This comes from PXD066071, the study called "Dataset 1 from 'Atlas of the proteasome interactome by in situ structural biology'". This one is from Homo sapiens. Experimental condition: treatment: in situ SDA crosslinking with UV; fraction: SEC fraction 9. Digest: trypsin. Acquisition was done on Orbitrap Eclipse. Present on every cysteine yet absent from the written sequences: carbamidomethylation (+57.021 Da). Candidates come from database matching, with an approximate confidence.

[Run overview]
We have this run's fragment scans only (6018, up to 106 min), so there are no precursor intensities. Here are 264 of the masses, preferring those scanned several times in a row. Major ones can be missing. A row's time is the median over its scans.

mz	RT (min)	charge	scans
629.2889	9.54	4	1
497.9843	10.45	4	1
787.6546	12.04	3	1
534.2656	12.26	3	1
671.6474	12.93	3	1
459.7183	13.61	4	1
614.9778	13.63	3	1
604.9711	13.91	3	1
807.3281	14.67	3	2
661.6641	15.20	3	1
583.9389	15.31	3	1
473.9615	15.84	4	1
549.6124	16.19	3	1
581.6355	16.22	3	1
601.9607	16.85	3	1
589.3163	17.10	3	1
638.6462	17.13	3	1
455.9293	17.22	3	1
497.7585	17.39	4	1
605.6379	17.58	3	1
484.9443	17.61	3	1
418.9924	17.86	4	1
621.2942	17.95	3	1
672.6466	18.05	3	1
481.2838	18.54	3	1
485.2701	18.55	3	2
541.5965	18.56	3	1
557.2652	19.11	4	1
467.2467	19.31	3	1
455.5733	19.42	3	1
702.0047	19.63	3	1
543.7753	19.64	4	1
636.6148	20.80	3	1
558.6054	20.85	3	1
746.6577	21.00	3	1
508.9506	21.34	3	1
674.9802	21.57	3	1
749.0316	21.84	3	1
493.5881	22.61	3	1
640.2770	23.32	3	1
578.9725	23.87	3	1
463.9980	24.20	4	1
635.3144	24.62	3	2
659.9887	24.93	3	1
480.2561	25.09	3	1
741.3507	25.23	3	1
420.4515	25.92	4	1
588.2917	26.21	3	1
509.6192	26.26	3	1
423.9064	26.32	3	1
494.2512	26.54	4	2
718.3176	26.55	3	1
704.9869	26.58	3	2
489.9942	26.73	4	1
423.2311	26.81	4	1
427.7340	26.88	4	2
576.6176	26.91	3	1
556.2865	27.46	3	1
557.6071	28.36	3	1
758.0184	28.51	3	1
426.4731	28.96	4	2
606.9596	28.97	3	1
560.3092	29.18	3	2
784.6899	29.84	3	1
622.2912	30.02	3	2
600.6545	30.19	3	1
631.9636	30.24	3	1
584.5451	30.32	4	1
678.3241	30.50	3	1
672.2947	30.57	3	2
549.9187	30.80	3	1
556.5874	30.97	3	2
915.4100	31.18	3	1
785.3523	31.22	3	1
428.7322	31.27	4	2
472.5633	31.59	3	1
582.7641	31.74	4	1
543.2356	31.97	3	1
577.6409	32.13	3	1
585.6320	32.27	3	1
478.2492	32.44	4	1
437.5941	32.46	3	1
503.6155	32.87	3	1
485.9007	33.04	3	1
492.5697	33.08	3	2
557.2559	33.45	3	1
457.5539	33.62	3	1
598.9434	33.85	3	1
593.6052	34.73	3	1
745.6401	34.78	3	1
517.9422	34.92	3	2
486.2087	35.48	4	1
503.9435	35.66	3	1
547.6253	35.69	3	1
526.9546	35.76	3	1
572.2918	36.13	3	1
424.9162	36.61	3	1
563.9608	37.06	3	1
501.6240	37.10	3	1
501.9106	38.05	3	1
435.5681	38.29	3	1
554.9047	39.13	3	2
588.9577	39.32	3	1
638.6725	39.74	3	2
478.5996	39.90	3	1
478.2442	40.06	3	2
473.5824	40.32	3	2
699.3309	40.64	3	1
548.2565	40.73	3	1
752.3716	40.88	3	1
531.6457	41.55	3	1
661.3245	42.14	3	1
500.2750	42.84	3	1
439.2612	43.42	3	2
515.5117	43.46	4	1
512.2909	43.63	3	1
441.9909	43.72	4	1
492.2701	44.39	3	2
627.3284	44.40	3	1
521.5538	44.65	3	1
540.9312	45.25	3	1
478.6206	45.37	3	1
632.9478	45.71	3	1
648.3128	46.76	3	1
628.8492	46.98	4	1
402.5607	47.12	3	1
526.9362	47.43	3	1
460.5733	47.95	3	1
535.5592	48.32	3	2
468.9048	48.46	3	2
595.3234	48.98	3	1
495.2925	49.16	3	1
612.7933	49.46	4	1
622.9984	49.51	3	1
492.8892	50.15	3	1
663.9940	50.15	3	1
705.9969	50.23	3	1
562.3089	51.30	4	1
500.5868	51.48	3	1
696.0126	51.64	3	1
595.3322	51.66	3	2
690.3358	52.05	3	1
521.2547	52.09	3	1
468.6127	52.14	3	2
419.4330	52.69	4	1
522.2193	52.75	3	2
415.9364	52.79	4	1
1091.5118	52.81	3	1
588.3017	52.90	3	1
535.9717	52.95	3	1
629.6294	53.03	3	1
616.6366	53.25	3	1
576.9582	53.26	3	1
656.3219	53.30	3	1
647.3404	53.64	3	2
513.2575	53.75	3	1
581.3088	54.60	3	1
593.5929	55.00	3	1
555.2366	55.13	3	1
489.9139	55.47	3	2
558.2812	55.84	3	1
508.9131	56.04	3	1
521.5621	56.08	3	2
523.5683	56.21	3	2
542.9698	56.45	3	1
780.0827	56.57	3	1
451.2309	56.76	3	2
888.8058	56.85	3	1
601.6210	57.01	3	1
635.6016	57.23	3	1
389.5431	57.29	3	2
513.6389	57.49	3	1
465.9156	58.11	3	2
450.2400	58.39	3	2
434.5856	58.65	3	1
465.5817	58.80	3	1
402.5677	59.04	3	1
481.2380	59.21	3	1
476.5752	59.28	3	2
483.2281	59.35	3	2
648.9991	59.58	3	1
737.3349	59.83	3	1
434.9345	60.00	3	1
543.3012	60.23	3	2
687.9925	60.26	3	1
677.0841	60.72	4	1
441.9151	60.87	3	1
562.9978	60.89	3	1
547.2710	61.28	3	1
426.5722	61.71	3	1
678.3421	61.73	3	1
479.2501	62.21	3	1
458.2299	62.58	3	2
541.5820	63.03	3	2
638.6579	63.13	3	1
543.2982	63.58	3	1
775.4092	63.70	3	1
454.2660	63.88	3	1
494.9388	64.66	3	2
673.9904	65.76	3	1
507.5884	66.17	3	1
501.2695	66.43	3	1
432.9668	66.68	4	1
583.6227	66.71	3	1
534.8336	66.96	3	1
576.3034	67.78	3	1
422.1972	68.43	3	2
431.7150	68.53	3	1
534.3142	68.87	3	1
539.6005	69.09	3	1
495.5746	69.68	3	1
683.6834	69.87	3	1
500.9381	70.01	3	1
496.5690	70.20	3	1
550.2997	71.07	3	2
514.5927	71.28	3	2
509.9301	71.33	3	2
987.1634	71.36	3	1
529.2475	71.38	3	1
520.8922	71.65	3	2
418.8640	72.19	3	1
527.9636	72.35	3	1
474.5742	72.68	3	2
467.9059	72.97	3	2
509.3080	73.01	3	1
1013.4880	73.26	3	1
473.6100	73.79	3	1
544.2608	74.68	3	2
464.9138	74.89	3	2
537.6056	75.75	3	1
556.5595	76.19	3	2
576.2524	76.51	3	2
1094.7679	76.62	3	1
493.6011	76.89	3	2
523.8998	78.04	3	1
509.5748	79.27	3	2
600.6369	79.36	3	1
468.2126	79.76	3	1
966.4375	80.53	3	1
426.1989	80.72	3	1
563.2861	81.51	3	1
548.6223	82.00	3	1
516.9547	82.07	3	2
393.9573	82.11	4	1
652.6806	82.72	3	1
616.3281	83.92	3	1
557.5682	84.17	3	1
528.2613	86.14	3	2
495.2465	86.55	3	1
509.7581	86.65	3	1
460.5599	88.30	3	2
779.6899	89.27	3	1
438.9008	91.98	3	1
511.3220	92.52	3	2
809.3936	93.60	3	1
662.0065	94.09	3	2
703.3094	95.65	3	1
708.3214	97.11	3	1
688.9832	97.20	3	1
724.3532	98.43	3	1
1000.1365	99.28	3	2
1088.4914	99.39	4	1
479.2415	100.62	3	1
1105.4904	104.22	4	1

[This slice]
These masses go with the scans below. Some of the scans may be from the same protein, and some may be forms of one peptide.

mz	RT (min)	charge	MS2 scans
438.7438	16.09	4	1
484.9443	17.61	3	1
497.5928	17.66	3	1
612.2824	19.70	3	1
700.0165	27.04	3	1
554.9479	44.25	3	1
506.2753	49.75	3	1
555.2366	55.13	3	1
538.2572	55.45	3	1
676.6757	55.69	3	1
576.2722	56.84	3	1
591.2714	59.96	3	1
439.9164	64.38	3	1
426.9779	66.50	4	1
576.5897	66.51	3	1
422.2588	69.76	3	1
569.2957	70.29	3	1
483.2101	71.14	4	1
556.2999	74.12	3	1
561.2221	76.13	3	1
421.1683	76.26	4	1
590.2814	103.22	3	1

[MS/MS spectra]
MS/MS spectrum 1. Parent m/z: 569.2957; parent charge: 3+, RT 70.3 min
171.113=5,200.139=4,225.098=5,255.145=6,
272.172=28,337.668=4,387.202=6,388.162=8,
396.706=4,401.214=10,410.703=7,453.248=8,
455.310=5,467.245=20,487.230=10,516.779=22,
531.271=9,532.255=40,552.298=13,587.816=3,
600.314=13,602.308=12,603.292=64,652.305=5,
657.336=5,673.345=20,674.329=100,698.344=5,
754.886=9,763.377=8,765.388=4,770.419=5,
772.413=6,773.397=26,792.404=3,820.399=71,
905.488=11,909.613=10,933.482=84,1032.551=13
Call: SHYVLYGLVAAMQ(+0.98)PR
Probability correct: 99%
Protein: 26S proteasome non-ATPase regulatory subunit 2 (PSMD2, Q13200)
Marked peaks: y6 (674.329), b8 (933.482), b7 (820.399), y5 (603.292), y4 (532.255), y2 (272.172), y7 (773.397), b9²⁺ (516.779), b8²⁺ (467.245), b10²⁺ (552.298), b9 (1032.551), b5 (600.314), a8 (905.488), b4 (487.230), y3 (401.214), b3 (388.162), b6 (763.377), b7²⁺ (410.703), y2-NH3 (255.145), y7²⁺ (387.202), b2 (225.098), internal GL (171.113), y6²⁺ (337.668), b11²⁺ (587.816), a7 (792.404)

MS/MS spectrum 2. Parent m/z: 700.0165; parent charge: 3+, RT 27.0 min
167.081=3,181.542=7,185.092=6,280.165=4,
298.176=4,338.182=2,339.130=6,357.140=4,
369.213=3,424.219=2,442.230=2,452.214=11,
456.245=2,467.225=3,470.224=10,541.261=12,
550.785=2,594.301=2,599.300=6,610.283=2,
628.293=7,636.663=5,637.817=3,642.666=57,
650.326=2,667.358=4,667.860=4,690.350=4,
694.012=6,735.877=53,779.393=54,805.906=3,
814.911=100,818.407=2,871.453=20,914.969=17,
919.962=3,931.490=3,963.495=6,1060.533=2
Call: GDPSIASPVSSPCRPVSSAAR
Probability correct: 90%
Protein: Midnolin (MIDN, Q504T8)
Marked peaks: y16²⁺ (814.911), y19³⁺ (642.666), y15²⁺ (779.393), y14²⁺ (735.877), y17²⁺ (871.453), y18²⁺ (914.969), b6 (541.261), b5-H2O (452.214), b5 (470.224), b7 (628.293), b4-H2O (339.130), y19²⁺ (963.495), internal PS (185.092), parent-H2O³⁺ (694.012), b4 (357.140), internal PSI-H2O (280.165), internal PSI (298.176), internal PSIA (369.213), internal PS-H2O (167.081), y12²⁺ (637.817), y16-H2O²⁺ (805.906), internal PSIAS (456.245), y11²⁺ (594.301), b7-H2O (610.283), a5 (442.230), y10²⁺ (550.785)

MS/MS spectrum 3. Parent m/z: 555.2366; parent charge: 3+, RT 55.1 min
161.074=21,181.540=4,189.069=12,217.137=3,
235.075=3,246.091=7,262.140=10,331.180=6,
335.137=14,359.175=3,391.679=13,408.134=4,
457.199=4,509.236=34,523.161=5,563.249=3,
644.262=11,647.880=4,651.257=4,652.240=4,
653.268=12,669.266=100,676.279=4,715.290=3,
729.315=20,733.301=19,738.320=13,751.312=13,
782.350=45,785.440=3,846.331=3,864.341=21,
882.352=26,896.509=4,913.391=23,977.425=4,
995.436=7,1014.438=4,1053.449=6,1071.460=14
Call: GMGLSM(+15.99)GTMICGW(+3.99)DK
Probability correct: 90%
Protein: Proteasome subunit beta type-5 (PSMB5, P28074)
Marked peaks: y5 (669.266), y6 (782.350), y4 (509.236), b9 (882.352), y7 (913.391), a2 (161.074), b9-H2O (864.341), y13-H2O²⁺ (729.315), b8-H2O (733.301), y9 (1071.460), y5²⁺ (335.137), y13²⁺ (738.320), b8 (751.312), y6²⁺ (391.679), b2 (189.069), y11²⁺ (653.268), y11-H2O²⁺ (644.262), y2 (262.140), b3 (246.091), b10 (995.436), y9-H2O (1053.449), a4 (331.180), internal CGW(+3.99)D (523.161), b10-H2O (977.425), internal CGW(+3.99) (408.134), y5-NH3 (652.240), y5-H2O (651.257), y7²⁺ (457.199), y8 (1014.438), internal SM(+15.99) (235.075), b4 (359.175)

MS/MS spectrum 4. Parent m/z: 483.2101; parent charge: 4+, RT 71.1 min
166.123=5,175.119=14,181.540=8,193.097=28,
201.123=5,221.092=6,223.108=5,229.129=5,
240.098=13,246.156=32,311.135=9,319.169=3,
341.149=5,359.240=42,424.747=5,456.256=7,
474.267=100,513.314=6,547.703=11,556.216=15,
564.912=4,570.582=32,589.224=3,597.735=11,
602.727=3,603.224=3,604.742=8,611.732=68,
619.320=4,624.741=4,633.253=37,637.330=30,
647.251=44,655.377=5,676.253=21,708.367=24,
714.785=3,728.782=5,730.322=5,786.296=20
Call: GYSYDLEVEQAYDLAR with a calcium ion in place of two protons (+37.947 Da) (unlocalised)
Probability correct: 90%
Protein: Proteasome subunit beta type-5 (PSMB5, P28074)
Marked peaks: y4 (474.267), y3 (359.240), y2 (246.156), y5 (637.330), a2 (193.097), y6 (708.367), y1 (175.119), y4-H2O (456.256), b2 (221.092), y2-NH3 (229.129), y12²⁺ (730.322), y5-H2O (619.320), y5²⁺ (319.169)

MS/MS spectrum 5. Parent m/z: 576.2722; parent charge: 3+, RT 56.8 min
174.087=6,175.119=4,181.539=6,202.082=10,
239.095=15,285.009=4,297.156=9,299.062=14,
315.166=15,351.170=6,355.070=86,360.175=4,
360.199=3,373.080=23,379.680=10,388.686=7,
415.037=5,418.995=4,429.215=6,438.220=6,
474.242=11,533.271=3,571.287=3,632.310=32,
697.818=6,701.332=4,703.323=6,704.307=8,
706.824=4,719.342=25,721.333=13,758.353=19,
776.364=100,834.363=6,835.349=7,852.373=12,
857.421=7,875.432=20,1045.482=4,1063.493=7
Call: NSIFAMGMVGSGTNNAR
Probability correct: 99%
Protein: 26S proteasome non-ATPase regulatory subunit 2 (PSMD2, Q13200)
Marked peaks: y8 (776.364), y6 (632.310), y7 (719.342), y9 (875.432), y8-H2O (758.353), b3 (315.166), b7 (721.333), b8 (852.373), y4 (474.242), y8-H2O²⁺ (379.680), b2 (202.082), b3-H2O (297.156), b7-NH3 (704.307), y9-H2O (857.421), b8-NH3 (835.349), y11 (1063.493), y8²⁺ (388.686), y9²⁺ (438.220), y7-H2O²⁺ (351.170), b7-H2O (703.323), b8-H2O (834.363), a2 (174.087), y14-H2O²⁺ (697.818), y9-H2O²⁺ (429.215), y7²⁺ (360.175), y14²⁺ (706.824), y7-H2O (701.332), y1 (175.119), y11-H2O (1045.482), y3 (360.199), b5 (533.271)

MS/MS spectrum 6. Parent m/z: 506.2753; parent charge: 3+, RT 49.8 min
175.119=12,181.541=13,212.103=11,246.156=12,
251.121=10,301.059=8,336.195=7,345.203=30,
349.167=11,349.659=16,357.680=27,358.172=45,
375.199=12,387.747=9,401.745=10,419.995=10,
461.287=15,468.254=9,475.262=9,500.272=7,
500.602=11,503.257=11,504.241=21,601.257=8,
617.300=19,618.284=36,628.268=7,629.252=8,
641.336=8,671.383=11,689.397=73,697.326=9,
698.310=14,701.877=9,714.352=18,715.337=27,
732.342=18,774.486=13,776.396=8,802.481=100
Call: TNPGYLLSPVTAQR
Probability correct: 60%
Protein: Phosphatidylinositol 4-phosphate 3-kinase C2 domain-containing subunit alpha (PIK3C2A, O00443), if the peptide is right
Marked peaks: y1 (175.119), y6 (671.383), parent-NH3³⁺ (500.602), y4 (475.262), y6²⁺ (336.195), parent-H2O³⁺ (500.272)

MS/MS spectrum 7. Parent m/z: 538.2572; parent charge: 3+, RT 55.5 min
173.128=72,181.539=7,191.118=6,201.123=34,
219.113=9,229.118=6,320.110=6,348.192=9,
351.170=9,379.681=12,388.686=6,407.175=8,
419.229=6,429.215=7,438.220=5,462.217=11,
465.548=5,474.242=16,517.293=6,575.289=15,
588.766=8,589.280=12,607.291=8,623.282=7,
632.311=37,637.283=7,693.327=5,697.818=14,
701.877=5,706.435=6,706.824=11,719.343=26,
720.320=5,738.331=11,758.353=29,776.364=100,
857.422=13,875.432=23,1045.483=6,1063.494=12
Compared with scan 5, the neutral mass is about 114.05 Da lighter. Shared peaks include scan 5's y6, y7, y8, y8²⁺, y9, y9²⁺, y11 and y14²⁺. Shifted by that mass: scan 5's b3 to 201.123 (b2 here), b5 to 419.229 (b4 here), b7 to 607.291 (b6 here), b8 to 738.331 (b7 here).
Call: SIFAMGMVGSGTNNAR
Probability correct: 99%
Protein: 26S proteasome non-ATPase regulatory subunit 2 (PSMD2, Q13200)
Marked peaks: y8 (776.364), a2 (173.128), y6 (632.311), b2 (201.123), y8-H2O (758.353), y7 (719.343), y9 (875.432), y4 (474.242), y5 (575.289), y14-H2O²⁺ (697.818), y9-H2O (857.422), b6-H2O (589.280), y11 (1063.494), y8-H2O²⁺ (379.681), y14²⁺ (706.824), b7 (738.331), y7-H2O²⁺ (351.170), internal FA (219.113), b3 (348.192), internal FAMG (407.175), b6 (607.291), y12-H2O²⁺ (588.766), y9-H2O²⁺ (429.215), y8²⁺ (388.686), y11-H2O (1045.483), internal MGM (320.110), b4 (419.229), internal FA-CO (191.118), b7-H2O (720.320), y9²⁺ (438.220)

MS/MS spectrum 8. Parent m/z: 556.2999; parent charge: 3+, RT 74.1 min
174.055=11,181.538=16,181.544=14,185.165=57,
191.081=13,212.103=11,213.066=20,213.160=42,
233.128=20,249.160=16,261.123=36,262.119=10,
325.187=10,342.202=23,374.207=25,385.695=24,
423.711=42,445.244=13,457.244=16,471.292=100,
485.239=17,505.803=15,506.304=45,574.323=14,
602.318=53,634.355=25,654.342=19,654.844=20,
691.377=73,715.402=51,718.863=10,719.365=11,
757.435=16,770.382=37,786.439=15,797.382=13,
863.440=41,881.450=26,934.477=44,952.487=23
Call: IVEPYIAW(+3.99)GYPNLK
Probability correct: 90%
Protein: Large ribosomal subunit protein uL30 (RPL7, P18124)
Marked peaks: y4 (471.292), y6 (691.377), a2 (185.165), b5 (602.318), b6 (715.402), b2 (213.160), internal PY (261.123), y7 (881.450), internal PYI (374.207), y5 (634.355), y8 (952.487), b3 (342.202), internal PY-CO (233.128), b7 (786.439), a5 (574.323), internal PYIA (445.244), y12-H2O²⁺ iso1 (719.365), internal PN (212.103), internal PNL (325.187), y12-H2O²⁺ (718.863), internal AW(+3.99) (262.119)

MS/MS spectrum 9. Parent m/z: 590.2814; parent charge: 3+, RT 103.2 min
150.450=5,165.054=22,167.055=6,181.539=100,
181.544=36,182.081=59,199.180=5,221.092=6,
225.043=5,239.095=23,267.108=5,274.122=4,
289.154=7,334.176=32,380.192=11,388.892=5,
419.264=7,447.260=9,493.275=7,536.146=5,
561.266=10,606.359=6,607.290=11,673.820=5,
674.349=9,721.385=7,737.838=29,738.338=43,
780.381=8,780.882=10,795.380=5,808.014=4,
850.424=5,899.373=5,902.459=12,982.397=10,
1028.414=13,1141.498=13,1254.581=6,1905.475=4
Call: YGIICMEDLIHEIY
Probability correct: 99%
Protein: Large ribosomal subunit protein uL30 (RPL7, P18124)
Marked peaks: y1 (182.081), b12²⁺ iso1 (738.338), b3 (334.176), b12²⁺ (737.838), y7 (902.459), b5 (607.290), internal IHE (380.192), y4 (561.266), b8 (982.397), b4 (447.260), y5 (674.349), a4 (419.264), internal LIHE (493.275), b2 (221.092), internal CMED (536.146), internal HE (267.108), internal IC (274.122)

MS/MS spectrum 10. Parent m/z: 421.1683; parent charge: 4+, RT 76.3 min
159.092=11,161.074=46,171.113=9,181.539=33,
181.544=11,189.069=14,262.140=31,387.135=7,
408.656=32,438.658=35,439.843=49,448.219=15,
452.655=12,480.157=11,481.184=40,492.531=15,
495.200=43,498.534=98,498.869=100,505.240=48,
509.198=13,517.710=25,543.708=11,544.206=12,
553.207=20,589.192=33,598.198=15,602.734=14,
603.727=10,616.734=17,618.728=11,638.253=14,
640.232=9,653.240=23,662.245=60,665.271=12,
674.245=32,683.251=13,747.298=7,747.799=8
Call: unassigned

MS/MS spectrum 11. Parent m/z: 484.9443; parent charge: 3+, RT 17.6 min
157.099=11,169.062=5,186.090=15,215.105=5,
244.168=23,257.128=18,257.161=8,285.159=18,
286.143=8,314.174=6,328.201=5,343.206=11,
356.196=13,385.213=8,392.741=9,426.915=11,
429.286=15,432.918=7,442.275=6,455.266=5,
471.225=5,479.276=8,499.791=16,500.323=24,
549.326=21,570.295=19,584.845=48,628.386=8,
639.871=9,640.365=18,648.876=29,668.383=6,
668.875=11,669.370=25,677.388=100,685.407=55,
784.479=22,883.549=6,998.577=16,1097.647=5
Call: VGQAVDVVGQAGKPK
Probability correct: 99%
Protein: 26S proteasome non-ATPase regulatory subunit 2 (PSMD2, Q13200)
Marked peaks: y14²⁺ (677.388), y7 (685.407), y12²⁺ (584.845), y13²⁺ (648.876), b7 (669.370), y5 (500.323), y2 (244.168), y8 (784.479), y11²⁺ (549.326), b6 (570.295), internal GQA (257.128), y13-NH3²⁺ (640.365), b3 (285.159), y10²⁺ (499.791), y10 (998.577), y4 (429.286), internal GQ (186.090), b4 (356.196), b2 (157.099), y14-NH3²⁺ (668.875), y7²⁺ (343.206), y8²⁺ (392.741), y13-H2O²⁺ (639.871), parent-NH3³⁺ (479.276), internal AVD (286.143), internal AVDV (385.213), a3 (257.161), y6 (628.386), y13³⁺ (432.918), y9²⁺ (442.275), y9 (883.549), internal VDV (314.174), y7-NH3 (668.383), internal VD (215.105), b5 (455.266), y11 (1097.647), a4 (328.201)

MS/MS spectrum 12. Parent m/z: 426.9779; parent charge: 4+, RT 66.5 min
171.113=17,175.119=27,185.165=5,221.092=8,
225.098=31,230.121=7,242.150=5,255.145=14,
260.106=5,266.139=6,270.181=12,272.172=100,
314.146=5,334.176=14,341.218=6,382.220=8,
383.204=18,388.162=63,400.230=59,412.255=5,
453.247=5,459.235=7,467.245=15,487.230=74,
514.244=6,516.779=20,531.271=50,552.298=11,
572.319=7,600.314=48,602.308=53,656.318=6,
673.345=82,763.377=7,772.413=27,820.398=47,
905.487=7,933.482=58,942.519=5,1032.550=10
Relative to scan 1, the neutral mass is about 0.98 Da lighter. Shared peaks include scan 1's b6, b7, b8, b8²⁺, b9, b9²⁺, b10²⁺ and y2. Moved by the same mass: that scan's y3 to 400.230, y4 to 531.271, y5 to 602.308, y6 to 673.345, y7 to 772.413.
Call: SHYVLYGLVAAMQPR
Probability correct: 99%
Protein: 26S proteasome non-ATPase regulatory subunit 2 (PSMD2, Q13200)
Marked peaks: y2 (272.172), y6 (673.345), b4 (487.230), b3 (388.162), y3 (400.230), b8 (933.482), y5 (602.308), y4 (531.271), b5 (600.314), b7 (820.398), b2 (225.098), y7 (772.413), y1 (175.119), b9²⁺ (516.779), y3-NH3 (383.204), internal GL (171.113), b8²⁺ (467.245), y2-NH3 (255.145), internal LYG (334.176), internal GLV (270.181), b10²⁺ (552.298), b9 (1032.550), internal YG (221.092), y3-H2O (382.220), a5 (572.319), b6 (763.377), a8 (905.487), a4 (459.235), y4-NH3 (514.244), internal GLVA (341.218), y6-NH3 (656.318), y4²⁺ (266.139), internal MQ (260.106), y9 (942.519), internal VAA (242.150)

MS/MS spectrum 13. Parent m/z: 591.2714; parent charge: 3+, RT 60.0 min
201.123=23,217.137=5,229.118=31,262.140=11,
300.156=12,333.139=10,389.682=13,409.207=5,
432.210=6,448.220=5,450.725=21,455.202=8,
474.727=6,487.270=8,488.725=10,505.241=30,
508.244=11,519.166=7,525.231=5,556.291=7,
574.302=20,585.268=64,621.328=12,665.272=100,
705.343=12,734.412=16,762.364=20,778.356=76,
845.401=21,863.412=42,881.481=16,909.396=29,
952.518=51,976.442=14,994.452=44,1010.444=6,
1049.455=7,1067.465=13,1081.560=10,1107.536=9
Call: KGMGLSMGTMICGWDK
Probability correct: 99%
Protein: Proteasome subunit beta type-5 (PSMB5, P28074)
Marked peaks: y5 (665.272), y6 (778.356), parent-H2O³⁺ (585.268), b10 (994.452), b9 (863.412), y4 (505.241), y7 (909.396), internal LS (201.123), b9-H2O (845.401), b6 (574.302), b8 (762.364), b10-H2O (976.442), y9 (1067.465), y6²⁺ (389.682), b7 (705.343), y2 (262.140), y5²⁺ (333.139), b10-H2O²⁺ (488.725), b11 (1107.536), y7²⁺ (455.202), b5 (487.270), b6-H2O (556.291), internal CGWD (519.166), y9-H2O (1049.455), y8 (1010.444), b9²⁺ (432.210), y9-H2O²⁺ (525.231), y3 (448.220)

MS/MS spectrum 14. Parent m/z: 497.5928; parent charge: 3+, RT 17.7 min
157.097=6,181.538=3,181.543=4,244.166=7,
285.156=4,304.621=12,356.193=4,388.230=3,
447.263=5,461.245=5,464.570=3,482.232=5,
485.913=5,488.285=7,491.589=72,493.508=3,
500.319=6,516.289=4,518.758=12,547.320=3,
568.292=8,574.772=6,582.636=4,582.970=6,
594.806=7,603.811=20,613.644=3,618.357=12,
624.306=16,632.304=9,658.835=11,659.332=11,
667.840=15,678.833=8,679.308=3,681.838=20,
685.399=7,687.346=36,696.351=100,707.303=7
Relative to scan 11, this peptide measures about 37.95 Da heavier. Shared peaks include scan 11's b2, b3, b4, y2, y5 and y7. Shifted by that mass, divided by the ion's charge: that scan's b7 to 707.303, y10²⁺ to 518.758, y11²⁺ to 568.292, y12²⁺ to 603.811, y13²⁺ to 667.840.
Call: VGQAVDVVGQAGKPK with a calcium ion in place of two protons (+37.947 Da) (unlocalised)
Probability correct: 90%
Protein: 26S proteasome non-ATPase regulatory subunit 2 (PSMD2, Q13200)
Marked peaks: y14²⁺ (696.351), parent-H2O³⁺ (491.589), y14-H2O²⁺ (687.346), y12²⁺ (603.811), b13²⁺ (624.306), y13²⁺ (667.840), y10²⁺ (518.758), y13-NH3²⁺ (659.332), y13-H2O²⁺ (658.835), y11²⁺ (568.292), y7 (685.399), b7 (707.303), y2 (244.166), y12-H2O²⁺ (594.806), y5 (500.319), b2 (157.097), b4 (356.193), b3 (285.156), y14³⁺ (464.570), a7 (679.308)

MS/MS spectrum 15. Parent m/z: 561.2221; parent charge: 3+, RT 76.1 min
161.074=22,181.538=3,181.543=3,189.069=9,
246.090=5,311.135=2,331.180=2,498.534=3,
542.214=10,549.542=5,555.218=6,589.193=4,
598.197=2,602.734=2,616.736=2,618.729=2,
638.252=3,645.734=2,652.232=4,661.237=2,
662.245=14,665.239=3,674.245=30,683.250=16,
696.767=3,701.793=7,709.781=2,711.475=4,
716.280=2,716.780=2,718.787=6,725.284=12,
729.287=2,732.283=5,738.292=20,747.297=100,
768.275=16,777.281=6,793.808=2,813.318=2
Call: unknown

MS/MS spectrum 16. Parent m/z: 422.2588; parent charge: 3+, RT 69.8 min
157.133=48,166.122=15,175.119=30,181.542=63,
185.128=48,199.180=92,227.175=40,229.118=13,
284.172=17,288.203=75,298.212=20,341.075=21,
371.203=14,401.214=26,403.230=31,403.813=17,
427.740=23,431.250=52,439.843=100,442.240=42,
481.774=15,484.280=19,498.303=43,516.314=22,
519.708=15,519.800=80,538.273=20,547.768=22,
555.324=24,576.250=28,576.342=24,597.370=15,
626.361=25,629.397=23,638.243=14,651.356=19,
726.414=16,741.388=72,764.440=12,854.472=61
Call: LLALLDALASHK
Probability correct: 99%
Protein: Protein virilizer homolog (VIRMA, Q69YN4)
Marked peaks: a2 (199.180), y10²⁺ (519.800), y7 (741.388), y8 (854.472), internal LA-CO (157.133), internal LA (185.128), y4 (442.240), b2 (227.175), y6 (626.361), y5 (555.324), y11²⁺ (576.342), y8²⁺ (427.740), b3 (298.212), y9²⁺ (484.280), y2 (284.172), y3 (371.203), internal LD (229.118)

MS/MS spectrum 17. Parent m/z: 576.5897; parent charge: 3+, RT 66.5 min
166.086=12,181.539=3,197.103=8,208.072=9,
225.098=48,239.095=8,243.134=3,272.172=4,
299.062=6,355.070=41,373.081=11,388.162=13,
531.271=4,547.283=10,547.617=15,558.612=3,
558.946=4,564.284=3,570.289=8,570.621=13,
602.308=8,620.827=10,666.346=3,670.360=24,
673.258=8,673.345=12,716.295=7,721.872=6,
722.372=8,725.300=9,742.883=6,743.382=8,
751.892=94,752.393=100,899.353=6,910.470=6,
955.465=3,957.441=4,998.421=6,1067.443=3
Call: FSHDADPEVSYNSIF
Probability correct: 90%
Protein: 26S proteasome non-ATPase regulatory subunit 2 (PSMD2, Q13200)
Marked peaks: y1 (166.086), b13²⁺ (725.300), b6 (673.258), b13-H2O²⁺ (716.295), b9 (998.421), b8 (899.353), b10-H2O (1067.443)

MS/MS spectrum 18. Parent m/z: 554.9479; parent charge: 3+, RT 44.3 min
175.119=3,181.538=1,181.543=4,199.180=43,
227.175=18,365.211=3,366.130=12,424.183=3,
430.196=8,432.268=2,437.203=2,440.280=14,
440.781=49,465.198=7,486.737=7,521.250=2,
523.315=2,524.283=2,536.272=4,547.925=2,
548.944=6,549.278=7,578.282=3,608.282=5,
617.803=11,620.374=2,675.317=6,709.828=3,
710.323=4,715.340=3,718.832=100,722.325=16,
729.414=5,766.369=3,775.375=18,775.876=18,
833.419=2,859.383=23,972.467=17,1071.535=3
Call: LLSDYVLHNSNTMR
Probability correct: 99%
Protein: 26S proteasome non-ATPase regulatory subunit 2 (PSMD2, Q13200)
Marked peaks: y12²⁺ (718.832), a2 (199.180), y7 (859.383), y13²⁺ iso1 (775.876), b2 (227.175), y13²⁺ (775.375), y8 (972.467), y6 (722.325), internal SDY (366.130), y10²⁺ (617.803), y7²⁺ (430.196), internal SDYV (465.198), parent-H2O³⁺ iso1 (549.278), y8²⁺ (486.737), y11²⁺ (675.317), parent-H2O³⁺ (548.944), y5 (608.282), y12-NH3²⁺ (710.323), y9²⁺ (536.272), y9 (1071.535), y1 (175.119), y13-H2O²⁺ (766.369), y12-H2O²⁺ (709.828), y4 (521.250)

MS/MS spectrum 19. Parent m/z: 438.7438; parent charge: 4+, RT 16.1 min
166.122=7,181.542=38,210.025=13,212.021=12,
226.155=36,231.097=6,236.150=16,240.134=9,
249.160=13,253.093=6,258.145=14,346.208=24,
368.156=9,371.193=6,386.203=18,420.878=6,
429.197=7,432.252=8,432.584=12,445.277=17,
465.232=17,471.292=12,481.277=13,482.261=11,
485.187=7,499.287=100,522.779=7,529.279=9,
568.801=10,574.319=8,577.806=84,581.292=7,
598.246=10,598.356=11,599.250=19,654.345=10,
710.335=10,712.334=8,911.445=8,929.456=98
Call: KEQIVPKPEEEVAQK
Probability correct: 99%
Protein: Large ribosomal subunit protein uL22 (RPL17, P18621)
Marked peaks: b4 (499.287), y8 (929.456), y10²⁺ (577.806), internal PK (226.155), y3 (346.208), b3 (386.203), y8²⁺ (465.232), y4 (445.277), b2 (258.145), b4-H2O (481.277), a4 (471.292), b5 (598.356), b4-NH3 (482.261), internal PKPEEE (710.335), y10-H2O²⁺ (568.801), b11²⁺ (654.345), y9²⁺ (529.279), b2-H2O (240.134), y8-H2O (911.445), y5 (574.319), internal EEVA (429.197), internal PEEE (485.187), internal PKPEE (581.292), internal EQI (371.193)

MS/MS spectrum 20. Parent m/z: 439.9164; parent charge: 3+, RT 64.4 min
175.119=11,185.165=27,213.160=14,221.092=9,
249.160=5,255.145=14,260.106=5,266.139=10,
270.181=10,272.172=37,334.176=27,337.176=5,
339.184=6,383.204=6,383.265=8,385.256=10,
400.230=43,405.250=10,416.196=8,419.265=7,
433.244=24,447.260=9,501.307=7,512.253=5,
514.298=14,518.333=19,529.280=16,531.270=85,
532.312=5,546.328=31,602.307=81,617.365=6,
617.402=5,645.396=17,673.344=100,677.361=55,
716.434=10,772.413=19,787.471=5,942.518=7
Against scan 12, the neutral mass is about 387.16 Da lighter. Recurring here: scan 12's y2, y3, y4, y4²⁺, y5, y6, y7 and y9. Shifted by that mass: that scan's b5 to 213.160 (b2 here), b7 to 433.244 (b4 here), b8 to 546.328 (b5 here), b9 to 645.396 (b6 here).
Call: VLYGLVAAMQPR
Probability correct: 99%
Protein: 26S proteasome non-ATPase regulatory subunit 2 (PSMD2, Q13200)
Marked peaks: y6 (673.344), y4 (531.270), y5 (602.307), y3 (400.230), y2 (272.172), b5 (546.328), a2 (185.165), internal LYG (334.176), b4 (433.244), a5 (518.333), y7 (772.413), b6 (645.396), b2 (213.160), y2-NH3 (255.145), y1 (175.119), y4²⁺ (266.139), b7 (716.434), internal GLV (270.181), a4 (405.250), internal LYGL (447.260), internal YG (221.092), y9 (942.518), y3-NH3 (383.204), b8 (787.471), a6 (617.402), internal MQ (260.106), y6²⁺ (337.176)

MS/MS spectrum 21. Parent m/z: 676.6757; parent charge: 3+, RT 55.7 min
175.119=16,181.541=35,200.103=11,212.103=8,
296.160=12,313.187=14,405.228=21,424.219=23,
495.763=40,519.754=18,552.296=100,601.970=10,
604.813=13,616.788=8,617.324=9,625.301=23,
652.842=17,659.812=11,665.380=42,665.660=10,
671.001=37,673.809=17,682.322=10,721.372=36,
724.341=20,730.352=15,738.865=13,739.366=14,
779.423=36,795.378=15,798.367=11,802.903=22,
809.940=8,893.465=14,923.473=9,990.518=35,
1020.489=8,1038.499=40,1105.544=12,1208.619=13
Call: (-17.03)-QLAQYHAKDPNNLFMVR
Probability correct: 99%
Protein: 26S proteasome non-ATPase regulatory subunit 2 (PSMD2, Q13200)
Marked peaks: y4 (552.296), y5 (665.380), y8²⁺ (495.763), b9 (1038.499), parent-NH3³⁺ (671.001), y12²⁺ (721.372), y6 (779.423), y8 (990.518), b4 (424.219), b11²⁺ (625.301), y13²⁺ (802.903), y3 (405.228), b6 (724.341), b9²⁺ (519.754), y11²⁺ (652.842), b12-NH3²⁺ (673.809), y1 (175.119), b7 (795.378), b13-NH3²⁺ (730.352), y7 (893.465), b13²⁺ iso1 (739.366), internal LAQ (313.187), b13²⁺ (738.865), y9 (1105.544), b3 (296.160), internal AQ (200.103), b12²⁺ (682.322), y15³⁺ (601.970), y10²⁺ (617.324), b8 (923.473), b9-H2O (1020.489), internal PN (212.103), b11-NH3²⁺ (616.788)

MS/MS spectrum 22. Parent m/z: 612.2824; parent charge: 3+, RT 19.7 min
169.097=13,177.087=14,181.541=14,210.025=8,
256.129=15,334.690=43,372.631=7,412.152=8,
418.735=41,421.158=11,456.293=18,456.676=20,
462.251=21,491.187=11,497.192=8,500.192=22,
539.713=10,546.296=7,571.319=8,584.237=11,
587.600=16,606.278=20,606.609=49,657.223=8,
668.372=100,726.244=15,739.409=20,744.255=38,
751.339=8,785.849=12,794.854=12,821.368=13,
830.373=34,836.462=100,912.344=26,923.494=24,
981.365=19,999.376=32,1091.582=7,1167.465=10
Call: CHAQCSPASPAPDLAPR
Probability correct: 99%
Protein: Midnolin (MIDN, Q504T8)
Marked peaks: y6 (668.372), y8 (836.462), parent-NH3³⁺ (606.609), y6²⁺ (334.690), y8²⁺ (418.735), b6 (744.255), b9 (999.376), b8 (912.344), y9 (923.494), b9²⁺ (500.192), y9²⁺ (462.251), parent-H2O³⁺ (606.278), b8²⁺ (456.676), y7 (739.409), b9-H2O (981.365), y4 (456.293), internal SPA (256.129), b6-H2O (726.244), internal PA (169.097), b9-H2O²⁺ (491.187), b7²⁺ (421.158), b11²⁺ (584.237), b11 (1167.465), b10-H2O²⁺ (539.713), y5 (571.319), b7-H2O²⁺ (412.152), b4 (497.192), b5 (657.223), y11²⁺ (546.296), b6²⁺ (372.631), y11 (1091.582)

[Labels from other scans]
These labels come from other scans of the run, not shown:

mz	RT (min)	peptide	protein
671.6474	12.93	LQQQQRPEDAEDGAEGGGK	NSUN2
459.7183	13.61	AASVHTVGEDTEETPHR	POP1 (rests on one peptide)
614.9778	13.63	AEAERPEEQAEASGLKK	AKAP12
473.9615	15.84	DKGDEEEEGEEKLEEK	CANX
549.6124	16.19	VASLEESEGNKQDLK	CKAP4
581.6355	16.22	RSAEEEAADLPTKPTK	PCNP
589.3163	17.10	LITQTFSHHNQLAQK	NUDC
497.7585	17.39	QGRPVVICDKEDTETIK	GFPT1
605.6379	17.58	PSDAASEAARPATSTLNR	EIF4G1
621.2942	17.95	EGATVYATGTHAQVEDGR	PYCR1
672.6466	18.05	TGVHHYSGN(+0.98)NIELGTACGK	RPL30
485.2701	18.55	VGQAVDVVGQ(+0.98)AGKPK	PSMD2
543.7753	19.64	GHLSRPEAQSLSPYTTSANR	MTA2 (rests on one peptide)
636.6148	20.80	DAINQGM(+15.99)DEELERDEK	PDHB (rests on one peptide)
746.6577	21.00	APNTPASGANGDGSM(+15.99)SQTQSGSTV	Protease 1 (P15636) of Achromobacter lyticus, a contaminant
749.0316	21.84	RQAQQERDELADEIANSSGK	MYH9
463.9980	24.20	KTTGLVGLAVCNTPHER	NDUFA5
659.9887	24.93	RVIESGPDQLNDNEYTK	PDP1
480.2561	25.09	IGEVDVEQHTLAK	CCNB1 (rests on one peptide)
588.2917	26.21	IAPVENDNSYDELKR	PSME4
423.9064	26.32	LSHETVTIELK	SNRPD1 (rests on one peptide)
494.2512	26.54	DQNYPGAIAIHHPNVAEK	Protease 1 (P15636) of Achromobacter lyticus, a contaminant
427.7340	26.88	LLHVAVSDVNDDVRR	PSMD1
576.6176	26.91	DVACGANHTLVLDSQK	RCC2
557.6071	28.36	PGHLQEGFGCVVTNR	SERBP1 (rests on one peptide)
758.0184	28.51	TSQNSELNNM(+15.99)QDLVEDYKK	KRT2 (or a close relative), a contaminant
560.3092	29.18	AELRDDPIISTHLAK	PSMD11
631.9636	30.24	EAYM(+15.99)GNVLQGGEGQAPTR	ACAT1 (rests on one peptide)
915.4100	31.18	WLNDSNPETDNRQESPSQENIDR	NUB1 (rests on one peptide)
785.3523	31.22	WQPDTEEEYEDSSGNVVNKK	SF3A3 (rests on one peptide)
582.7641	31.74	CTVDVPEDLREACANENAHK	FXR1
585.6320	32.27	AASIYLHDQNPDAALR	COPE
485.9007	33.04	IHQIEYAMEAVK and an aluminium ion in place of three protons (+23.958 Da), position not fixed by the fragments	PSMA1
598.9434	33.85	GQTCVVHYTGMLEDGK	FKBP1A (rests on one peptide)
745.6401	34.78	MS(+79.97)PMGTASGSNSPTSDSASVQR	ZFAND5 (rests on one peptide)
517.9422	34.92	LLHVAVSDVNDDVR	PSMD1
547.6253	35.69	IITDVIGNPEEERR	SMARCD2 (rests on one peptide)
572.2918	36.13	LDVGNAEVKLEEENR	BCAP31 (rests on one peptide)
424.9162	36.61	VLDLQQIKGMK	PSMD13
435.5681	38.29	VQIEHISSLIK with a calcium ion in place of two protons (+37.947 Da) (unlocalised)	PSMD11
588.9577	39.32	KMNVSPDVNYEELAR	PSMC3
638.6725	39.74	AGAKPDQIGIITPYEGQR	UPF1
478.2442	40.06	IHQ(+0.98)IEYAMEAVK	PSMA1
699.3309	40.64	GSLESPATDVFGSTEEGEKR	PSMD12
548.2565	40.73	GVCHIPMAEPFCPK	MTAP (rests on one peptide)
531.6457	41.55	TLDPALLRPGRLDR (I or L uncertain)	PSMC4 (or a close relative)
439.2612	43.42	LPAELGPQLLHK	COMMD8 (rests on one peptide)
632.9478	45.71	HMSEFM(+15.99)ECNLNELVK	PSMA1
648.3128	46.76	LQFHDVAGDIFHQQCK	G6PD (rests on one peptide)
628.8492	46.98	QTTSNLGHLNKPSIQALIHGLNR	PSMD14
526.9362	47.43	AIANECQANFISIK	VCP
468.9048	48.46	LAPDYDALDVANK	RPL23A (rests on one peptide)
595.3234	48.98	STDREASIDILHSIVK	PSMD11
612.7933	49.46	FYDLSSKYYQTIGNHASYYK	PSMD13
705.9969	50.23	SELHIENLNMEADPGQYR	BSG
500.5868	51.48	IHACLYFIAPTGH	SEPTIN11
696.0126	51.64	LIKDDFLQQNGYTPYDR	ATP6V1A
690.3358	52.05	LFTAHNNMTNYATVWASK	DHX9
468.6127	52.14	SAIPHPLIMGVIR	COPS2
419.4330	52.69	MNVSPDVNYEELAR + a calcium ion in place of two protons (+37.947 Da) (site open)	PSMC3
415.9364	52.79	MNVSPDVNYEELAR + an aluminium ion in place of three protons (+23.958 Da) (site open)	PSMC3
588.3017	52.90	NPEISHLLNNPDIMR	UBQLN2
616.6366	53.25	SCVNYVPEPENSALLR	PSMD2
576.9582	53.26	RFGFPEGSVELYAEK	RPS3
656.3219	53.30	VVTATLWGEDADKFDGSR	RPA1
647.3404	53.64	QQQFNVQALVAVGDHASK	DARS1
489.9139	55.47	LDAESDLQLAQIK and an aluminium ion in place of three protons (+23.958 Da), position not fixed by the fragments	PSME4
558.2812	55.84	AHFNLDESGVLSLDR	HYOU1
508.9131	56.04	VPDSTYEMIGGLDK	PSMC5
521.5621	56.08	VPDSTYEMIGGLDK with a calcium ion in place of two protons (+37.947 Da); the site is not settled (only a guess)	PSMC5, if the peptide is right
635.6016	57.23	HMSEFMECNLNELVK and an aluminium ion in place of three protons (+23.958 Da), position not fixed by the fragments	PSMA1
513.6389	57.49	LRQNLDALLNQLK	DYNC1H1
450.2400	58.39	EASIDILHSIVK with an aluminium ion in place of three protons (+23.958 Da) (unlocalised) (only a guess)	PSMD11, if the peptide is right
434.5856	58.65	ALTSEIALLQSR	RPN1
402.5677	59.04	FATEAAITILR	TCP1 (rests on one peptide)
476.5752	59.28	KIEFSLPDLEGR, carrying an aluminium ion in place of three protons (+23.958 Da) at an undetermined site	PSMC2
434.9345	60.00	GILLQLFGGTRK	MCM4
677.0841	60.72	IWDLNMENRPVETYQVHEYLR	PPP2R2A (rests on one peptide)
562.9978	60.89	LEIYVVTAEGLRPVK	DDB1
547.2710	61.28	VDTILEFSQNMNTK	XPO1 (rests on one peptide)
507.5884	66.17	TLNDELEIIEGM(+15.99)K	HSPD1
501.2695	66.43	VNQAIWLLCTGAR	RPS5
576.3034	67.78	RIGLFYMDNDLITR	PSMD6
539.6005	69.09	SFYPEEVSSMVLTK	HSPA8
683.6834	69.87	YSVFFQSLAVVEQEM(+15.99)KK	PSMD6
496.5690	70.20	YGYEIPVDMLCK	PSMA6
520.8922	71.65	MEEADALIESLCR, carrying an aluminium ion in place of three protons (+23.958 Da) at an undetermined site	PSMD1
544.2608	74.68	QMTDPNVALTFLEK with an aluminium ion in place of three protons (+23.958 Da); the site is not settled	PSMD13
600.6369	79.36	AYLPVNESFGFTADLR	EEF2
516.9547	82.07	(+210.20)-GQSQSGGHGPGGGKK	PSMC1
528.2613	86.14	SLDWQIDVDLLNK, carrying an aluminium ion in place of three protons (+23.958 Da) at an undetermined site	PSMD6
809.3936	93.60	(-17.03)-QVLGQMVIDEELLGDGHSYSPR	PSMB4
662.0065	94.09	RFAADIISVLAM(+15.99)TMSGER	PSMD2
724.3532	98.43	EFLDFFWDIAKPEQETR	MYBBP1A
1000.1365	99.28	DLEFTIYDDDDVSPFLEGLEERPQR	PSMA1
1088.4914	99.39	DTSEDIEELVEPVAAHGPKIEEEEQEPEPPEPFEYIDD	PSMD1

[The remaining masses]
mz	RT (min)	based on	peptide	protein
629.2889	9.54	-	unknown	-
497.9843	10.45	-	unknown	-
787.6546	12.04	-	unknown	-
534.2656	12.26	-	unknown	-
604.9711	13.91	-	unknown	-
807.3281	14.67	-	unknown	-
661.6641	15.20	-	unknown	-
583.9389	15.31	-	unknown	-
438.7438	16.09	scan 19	KEQIVPKPEEEVAQK	RPL17
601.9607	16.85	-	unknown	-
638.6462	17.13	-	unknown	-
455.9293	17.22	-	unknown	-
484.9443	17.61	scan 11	VGQAVDVVGQAGKPK	PSMD2
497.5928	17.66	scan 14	VGQAVDVVGQAGKPK with a calcium ion in place of two protons (+37.947 Da) (unlocalised)	PSMD2
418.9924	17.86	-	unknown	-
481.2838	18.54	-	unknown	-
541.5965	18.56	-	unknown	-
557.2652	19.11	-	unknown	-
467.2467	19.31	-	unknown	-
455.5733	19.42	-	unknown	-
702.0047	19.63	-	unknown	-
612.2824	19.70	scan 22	CHAQCSPASPAPDLAPR	MIDN
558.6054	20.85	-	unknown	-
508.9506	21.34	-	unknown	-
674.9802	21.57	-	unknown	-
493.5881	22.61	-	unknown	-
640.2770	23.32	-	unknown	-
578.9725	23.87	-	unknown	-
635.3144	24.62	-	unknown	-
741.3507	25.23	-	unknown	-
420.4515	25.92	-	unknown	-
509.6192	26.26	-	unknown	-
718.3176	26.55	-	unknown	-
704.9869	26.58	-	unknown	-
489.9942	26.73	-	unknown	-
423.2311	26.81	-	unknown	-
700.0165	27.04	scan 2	GDPSIASPVSSPCRPVSSAAR	MIDN
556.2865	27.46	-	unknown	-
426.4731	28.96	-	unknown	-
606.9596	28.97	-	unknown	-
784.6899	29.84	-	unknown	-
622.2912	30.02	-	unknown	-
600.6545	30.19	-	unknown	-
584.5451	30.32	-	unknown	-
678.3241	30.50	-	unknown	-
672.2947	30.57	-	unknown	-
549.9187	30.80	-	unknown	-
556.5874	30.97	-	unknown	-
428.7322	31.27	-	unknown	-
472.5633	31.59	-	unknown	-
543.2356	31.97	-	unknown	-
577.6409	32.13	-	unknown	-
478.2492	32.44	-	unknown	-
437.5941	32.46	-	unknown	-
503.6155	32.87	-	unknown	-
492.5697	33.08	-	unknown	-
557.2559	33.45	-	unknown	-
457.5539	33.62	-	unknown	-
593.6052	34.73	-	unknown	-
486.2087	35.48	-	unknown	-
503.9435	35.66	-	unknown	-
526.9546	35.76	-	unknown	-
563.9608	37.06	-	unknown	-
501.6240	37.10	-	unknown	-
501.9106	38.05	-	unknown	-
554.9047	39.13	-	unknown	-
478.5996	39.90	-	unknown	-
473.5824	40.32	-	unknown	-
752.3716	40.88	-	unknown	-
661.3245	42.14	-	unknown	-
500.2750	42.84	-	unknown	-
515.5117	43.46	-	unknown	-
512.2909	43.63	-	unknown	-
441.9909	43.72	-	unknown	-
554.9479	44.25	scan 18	LLSDYVLHNSNTMR	PSMD2
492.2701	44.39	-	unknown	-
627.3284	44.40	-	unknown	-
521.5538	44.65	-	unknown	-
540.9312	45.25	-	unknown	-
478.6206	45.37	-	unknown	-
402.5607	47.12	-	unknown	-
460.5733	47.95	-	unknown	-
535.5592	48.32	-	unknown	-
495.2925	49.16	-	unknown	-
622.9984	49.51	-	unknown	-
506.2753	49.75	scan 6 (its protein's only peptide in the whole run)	TNPGYLLSPVTAQR (uncertain)	PIK3C2A, if the peptide is right (rests on one peptide)
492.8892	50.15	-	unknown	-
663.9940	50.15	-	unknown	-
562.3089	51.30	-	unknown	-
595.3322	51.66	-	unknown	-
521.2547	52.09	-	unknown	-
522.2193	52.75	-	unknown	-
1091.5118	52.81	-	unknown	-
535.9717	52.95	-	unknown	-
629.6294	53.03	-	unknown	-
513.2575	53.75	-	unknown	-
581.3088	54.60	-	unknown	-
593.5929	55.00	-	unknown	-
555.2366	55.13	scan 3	GMGLSM(+15.99)GTMICGW(+3.99)DK	PSMB5
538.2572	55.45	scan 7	SIFAMGMVGSGTNNAR	PSMD2
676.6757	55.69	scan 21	(-17.03)-QLAQYHAKDPNNLFMVR	PSMD2
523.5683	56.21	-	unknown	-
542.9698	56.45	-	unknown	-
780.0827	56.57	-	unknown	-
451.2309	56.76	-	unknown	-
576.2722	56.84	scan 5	NSIFAMGMVGSGTNNAR	PSMD2
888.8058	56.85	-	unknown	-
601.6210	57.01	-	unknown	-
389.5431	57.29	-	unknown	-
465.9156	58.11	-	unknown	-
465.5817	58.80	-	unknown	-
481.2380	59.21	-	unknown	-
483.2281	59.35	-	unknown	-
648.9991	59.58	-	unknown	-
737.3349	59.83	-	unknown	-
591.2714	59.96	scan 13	KGMGLSMGTMICGWDK	PSMB5
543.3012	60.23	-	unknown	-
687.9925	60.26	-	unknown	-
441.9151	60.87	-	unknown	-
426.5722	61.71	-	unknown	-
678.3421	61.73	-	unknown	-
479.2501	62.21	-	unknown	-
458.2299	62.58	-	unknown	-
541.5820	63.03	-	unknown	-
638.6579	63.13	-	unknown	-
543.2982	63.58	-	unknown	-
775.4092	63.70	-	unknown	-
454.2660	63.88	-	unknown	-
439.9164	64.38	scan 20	VLYGLVAAMQPR	PSMD2
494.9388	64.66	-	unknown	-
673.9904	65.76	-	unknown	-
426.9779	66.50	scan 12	SHYVLYGLVAAMQPR	PSMD2
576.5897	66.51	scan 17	FSHDADPEVSYNSIF	PSMD2
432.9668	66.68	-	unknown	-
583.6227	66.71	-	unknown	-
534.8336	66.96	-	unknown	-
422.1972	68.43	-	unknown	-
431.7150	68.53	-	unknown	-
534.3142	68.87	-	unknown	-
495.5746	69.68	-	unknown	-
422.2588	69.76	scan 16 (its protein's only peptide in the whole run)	LLALLDALASHK	VIRMA (rests on one peptide)
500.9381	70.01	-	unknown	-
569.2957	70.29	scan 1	SHYVLYGLVAAMQ(+0.98)PR	PSMD2
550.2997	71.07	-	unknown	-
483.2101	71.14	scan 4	GYSYDLEVEQAYDLAR + a calcium ion in place of two protons (+37.947 Da) (site open)	PSMB5
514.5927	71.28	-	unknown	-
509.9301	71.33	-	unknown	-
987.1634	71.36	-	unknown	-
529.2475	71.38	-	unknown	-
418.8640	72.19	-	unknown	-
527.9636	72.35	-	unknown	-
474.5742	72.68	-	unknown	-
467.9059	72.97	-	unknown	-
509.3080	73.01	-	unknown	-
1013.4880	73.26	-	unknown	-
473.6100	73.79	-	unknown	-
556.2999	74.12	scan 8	IVEPYIAW(+3.99)GYPNLK	RPL7
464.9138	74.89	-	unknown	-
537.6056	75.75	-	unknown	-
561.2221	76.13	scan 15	unknown	-
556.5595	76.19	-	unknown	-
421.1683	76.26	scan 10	unknown	-
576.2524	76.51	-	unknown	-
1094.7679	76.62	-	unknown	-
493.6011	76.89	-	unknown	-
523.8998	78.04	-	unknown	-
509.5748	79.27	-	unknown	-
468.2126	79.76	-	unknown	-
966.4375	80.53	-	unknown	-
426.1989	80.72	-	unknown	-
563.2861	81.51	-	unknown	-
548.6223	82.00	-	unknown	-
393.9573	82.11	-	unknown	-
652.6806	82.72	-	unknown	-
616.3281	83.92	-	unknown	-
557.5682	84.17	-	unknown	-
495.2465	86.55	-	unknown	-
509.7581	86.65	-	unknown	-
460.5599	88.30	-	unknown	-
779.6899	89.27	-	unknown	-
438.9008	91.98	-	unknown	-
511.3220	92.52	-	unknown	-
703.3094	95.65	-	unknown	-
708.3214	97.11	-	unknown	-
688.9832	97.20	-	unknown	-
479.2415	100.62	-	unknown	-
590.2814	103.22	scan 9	YGIICMEDLIHEIY	RPL7
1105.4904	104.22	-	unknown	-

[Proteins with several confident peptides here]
- Scans 1, 5, 7, 11, 12, 14, 17, 18, 20 and 21: 8 peptides of 26S proteasome non-ATPase regulatory subunit 2 (PSMD2, Q13200). These scans cover residues 465-478, 713-740, 747-763, 814-828 and 846-860 of its 908 residues.
- Scans 2 and 22: 2 peptides of Midnolin (MIDN, Q504T8). These scans cover residues 180-200 and 332-348 of its 468 residues.
- Scans 3, 4 and 13: 3 peptides of Proteasome subunit beta type-5 (PSMB5, P28074). These scans cover residues 150-165 and 201-216 of its 263 residues.
- Scans 8 and 9: 2 peptides of Large ribosomal subunit protein uL30 (RPL7, P18124). These scans cover residues 135-148 and 182-195 of its 248 residues.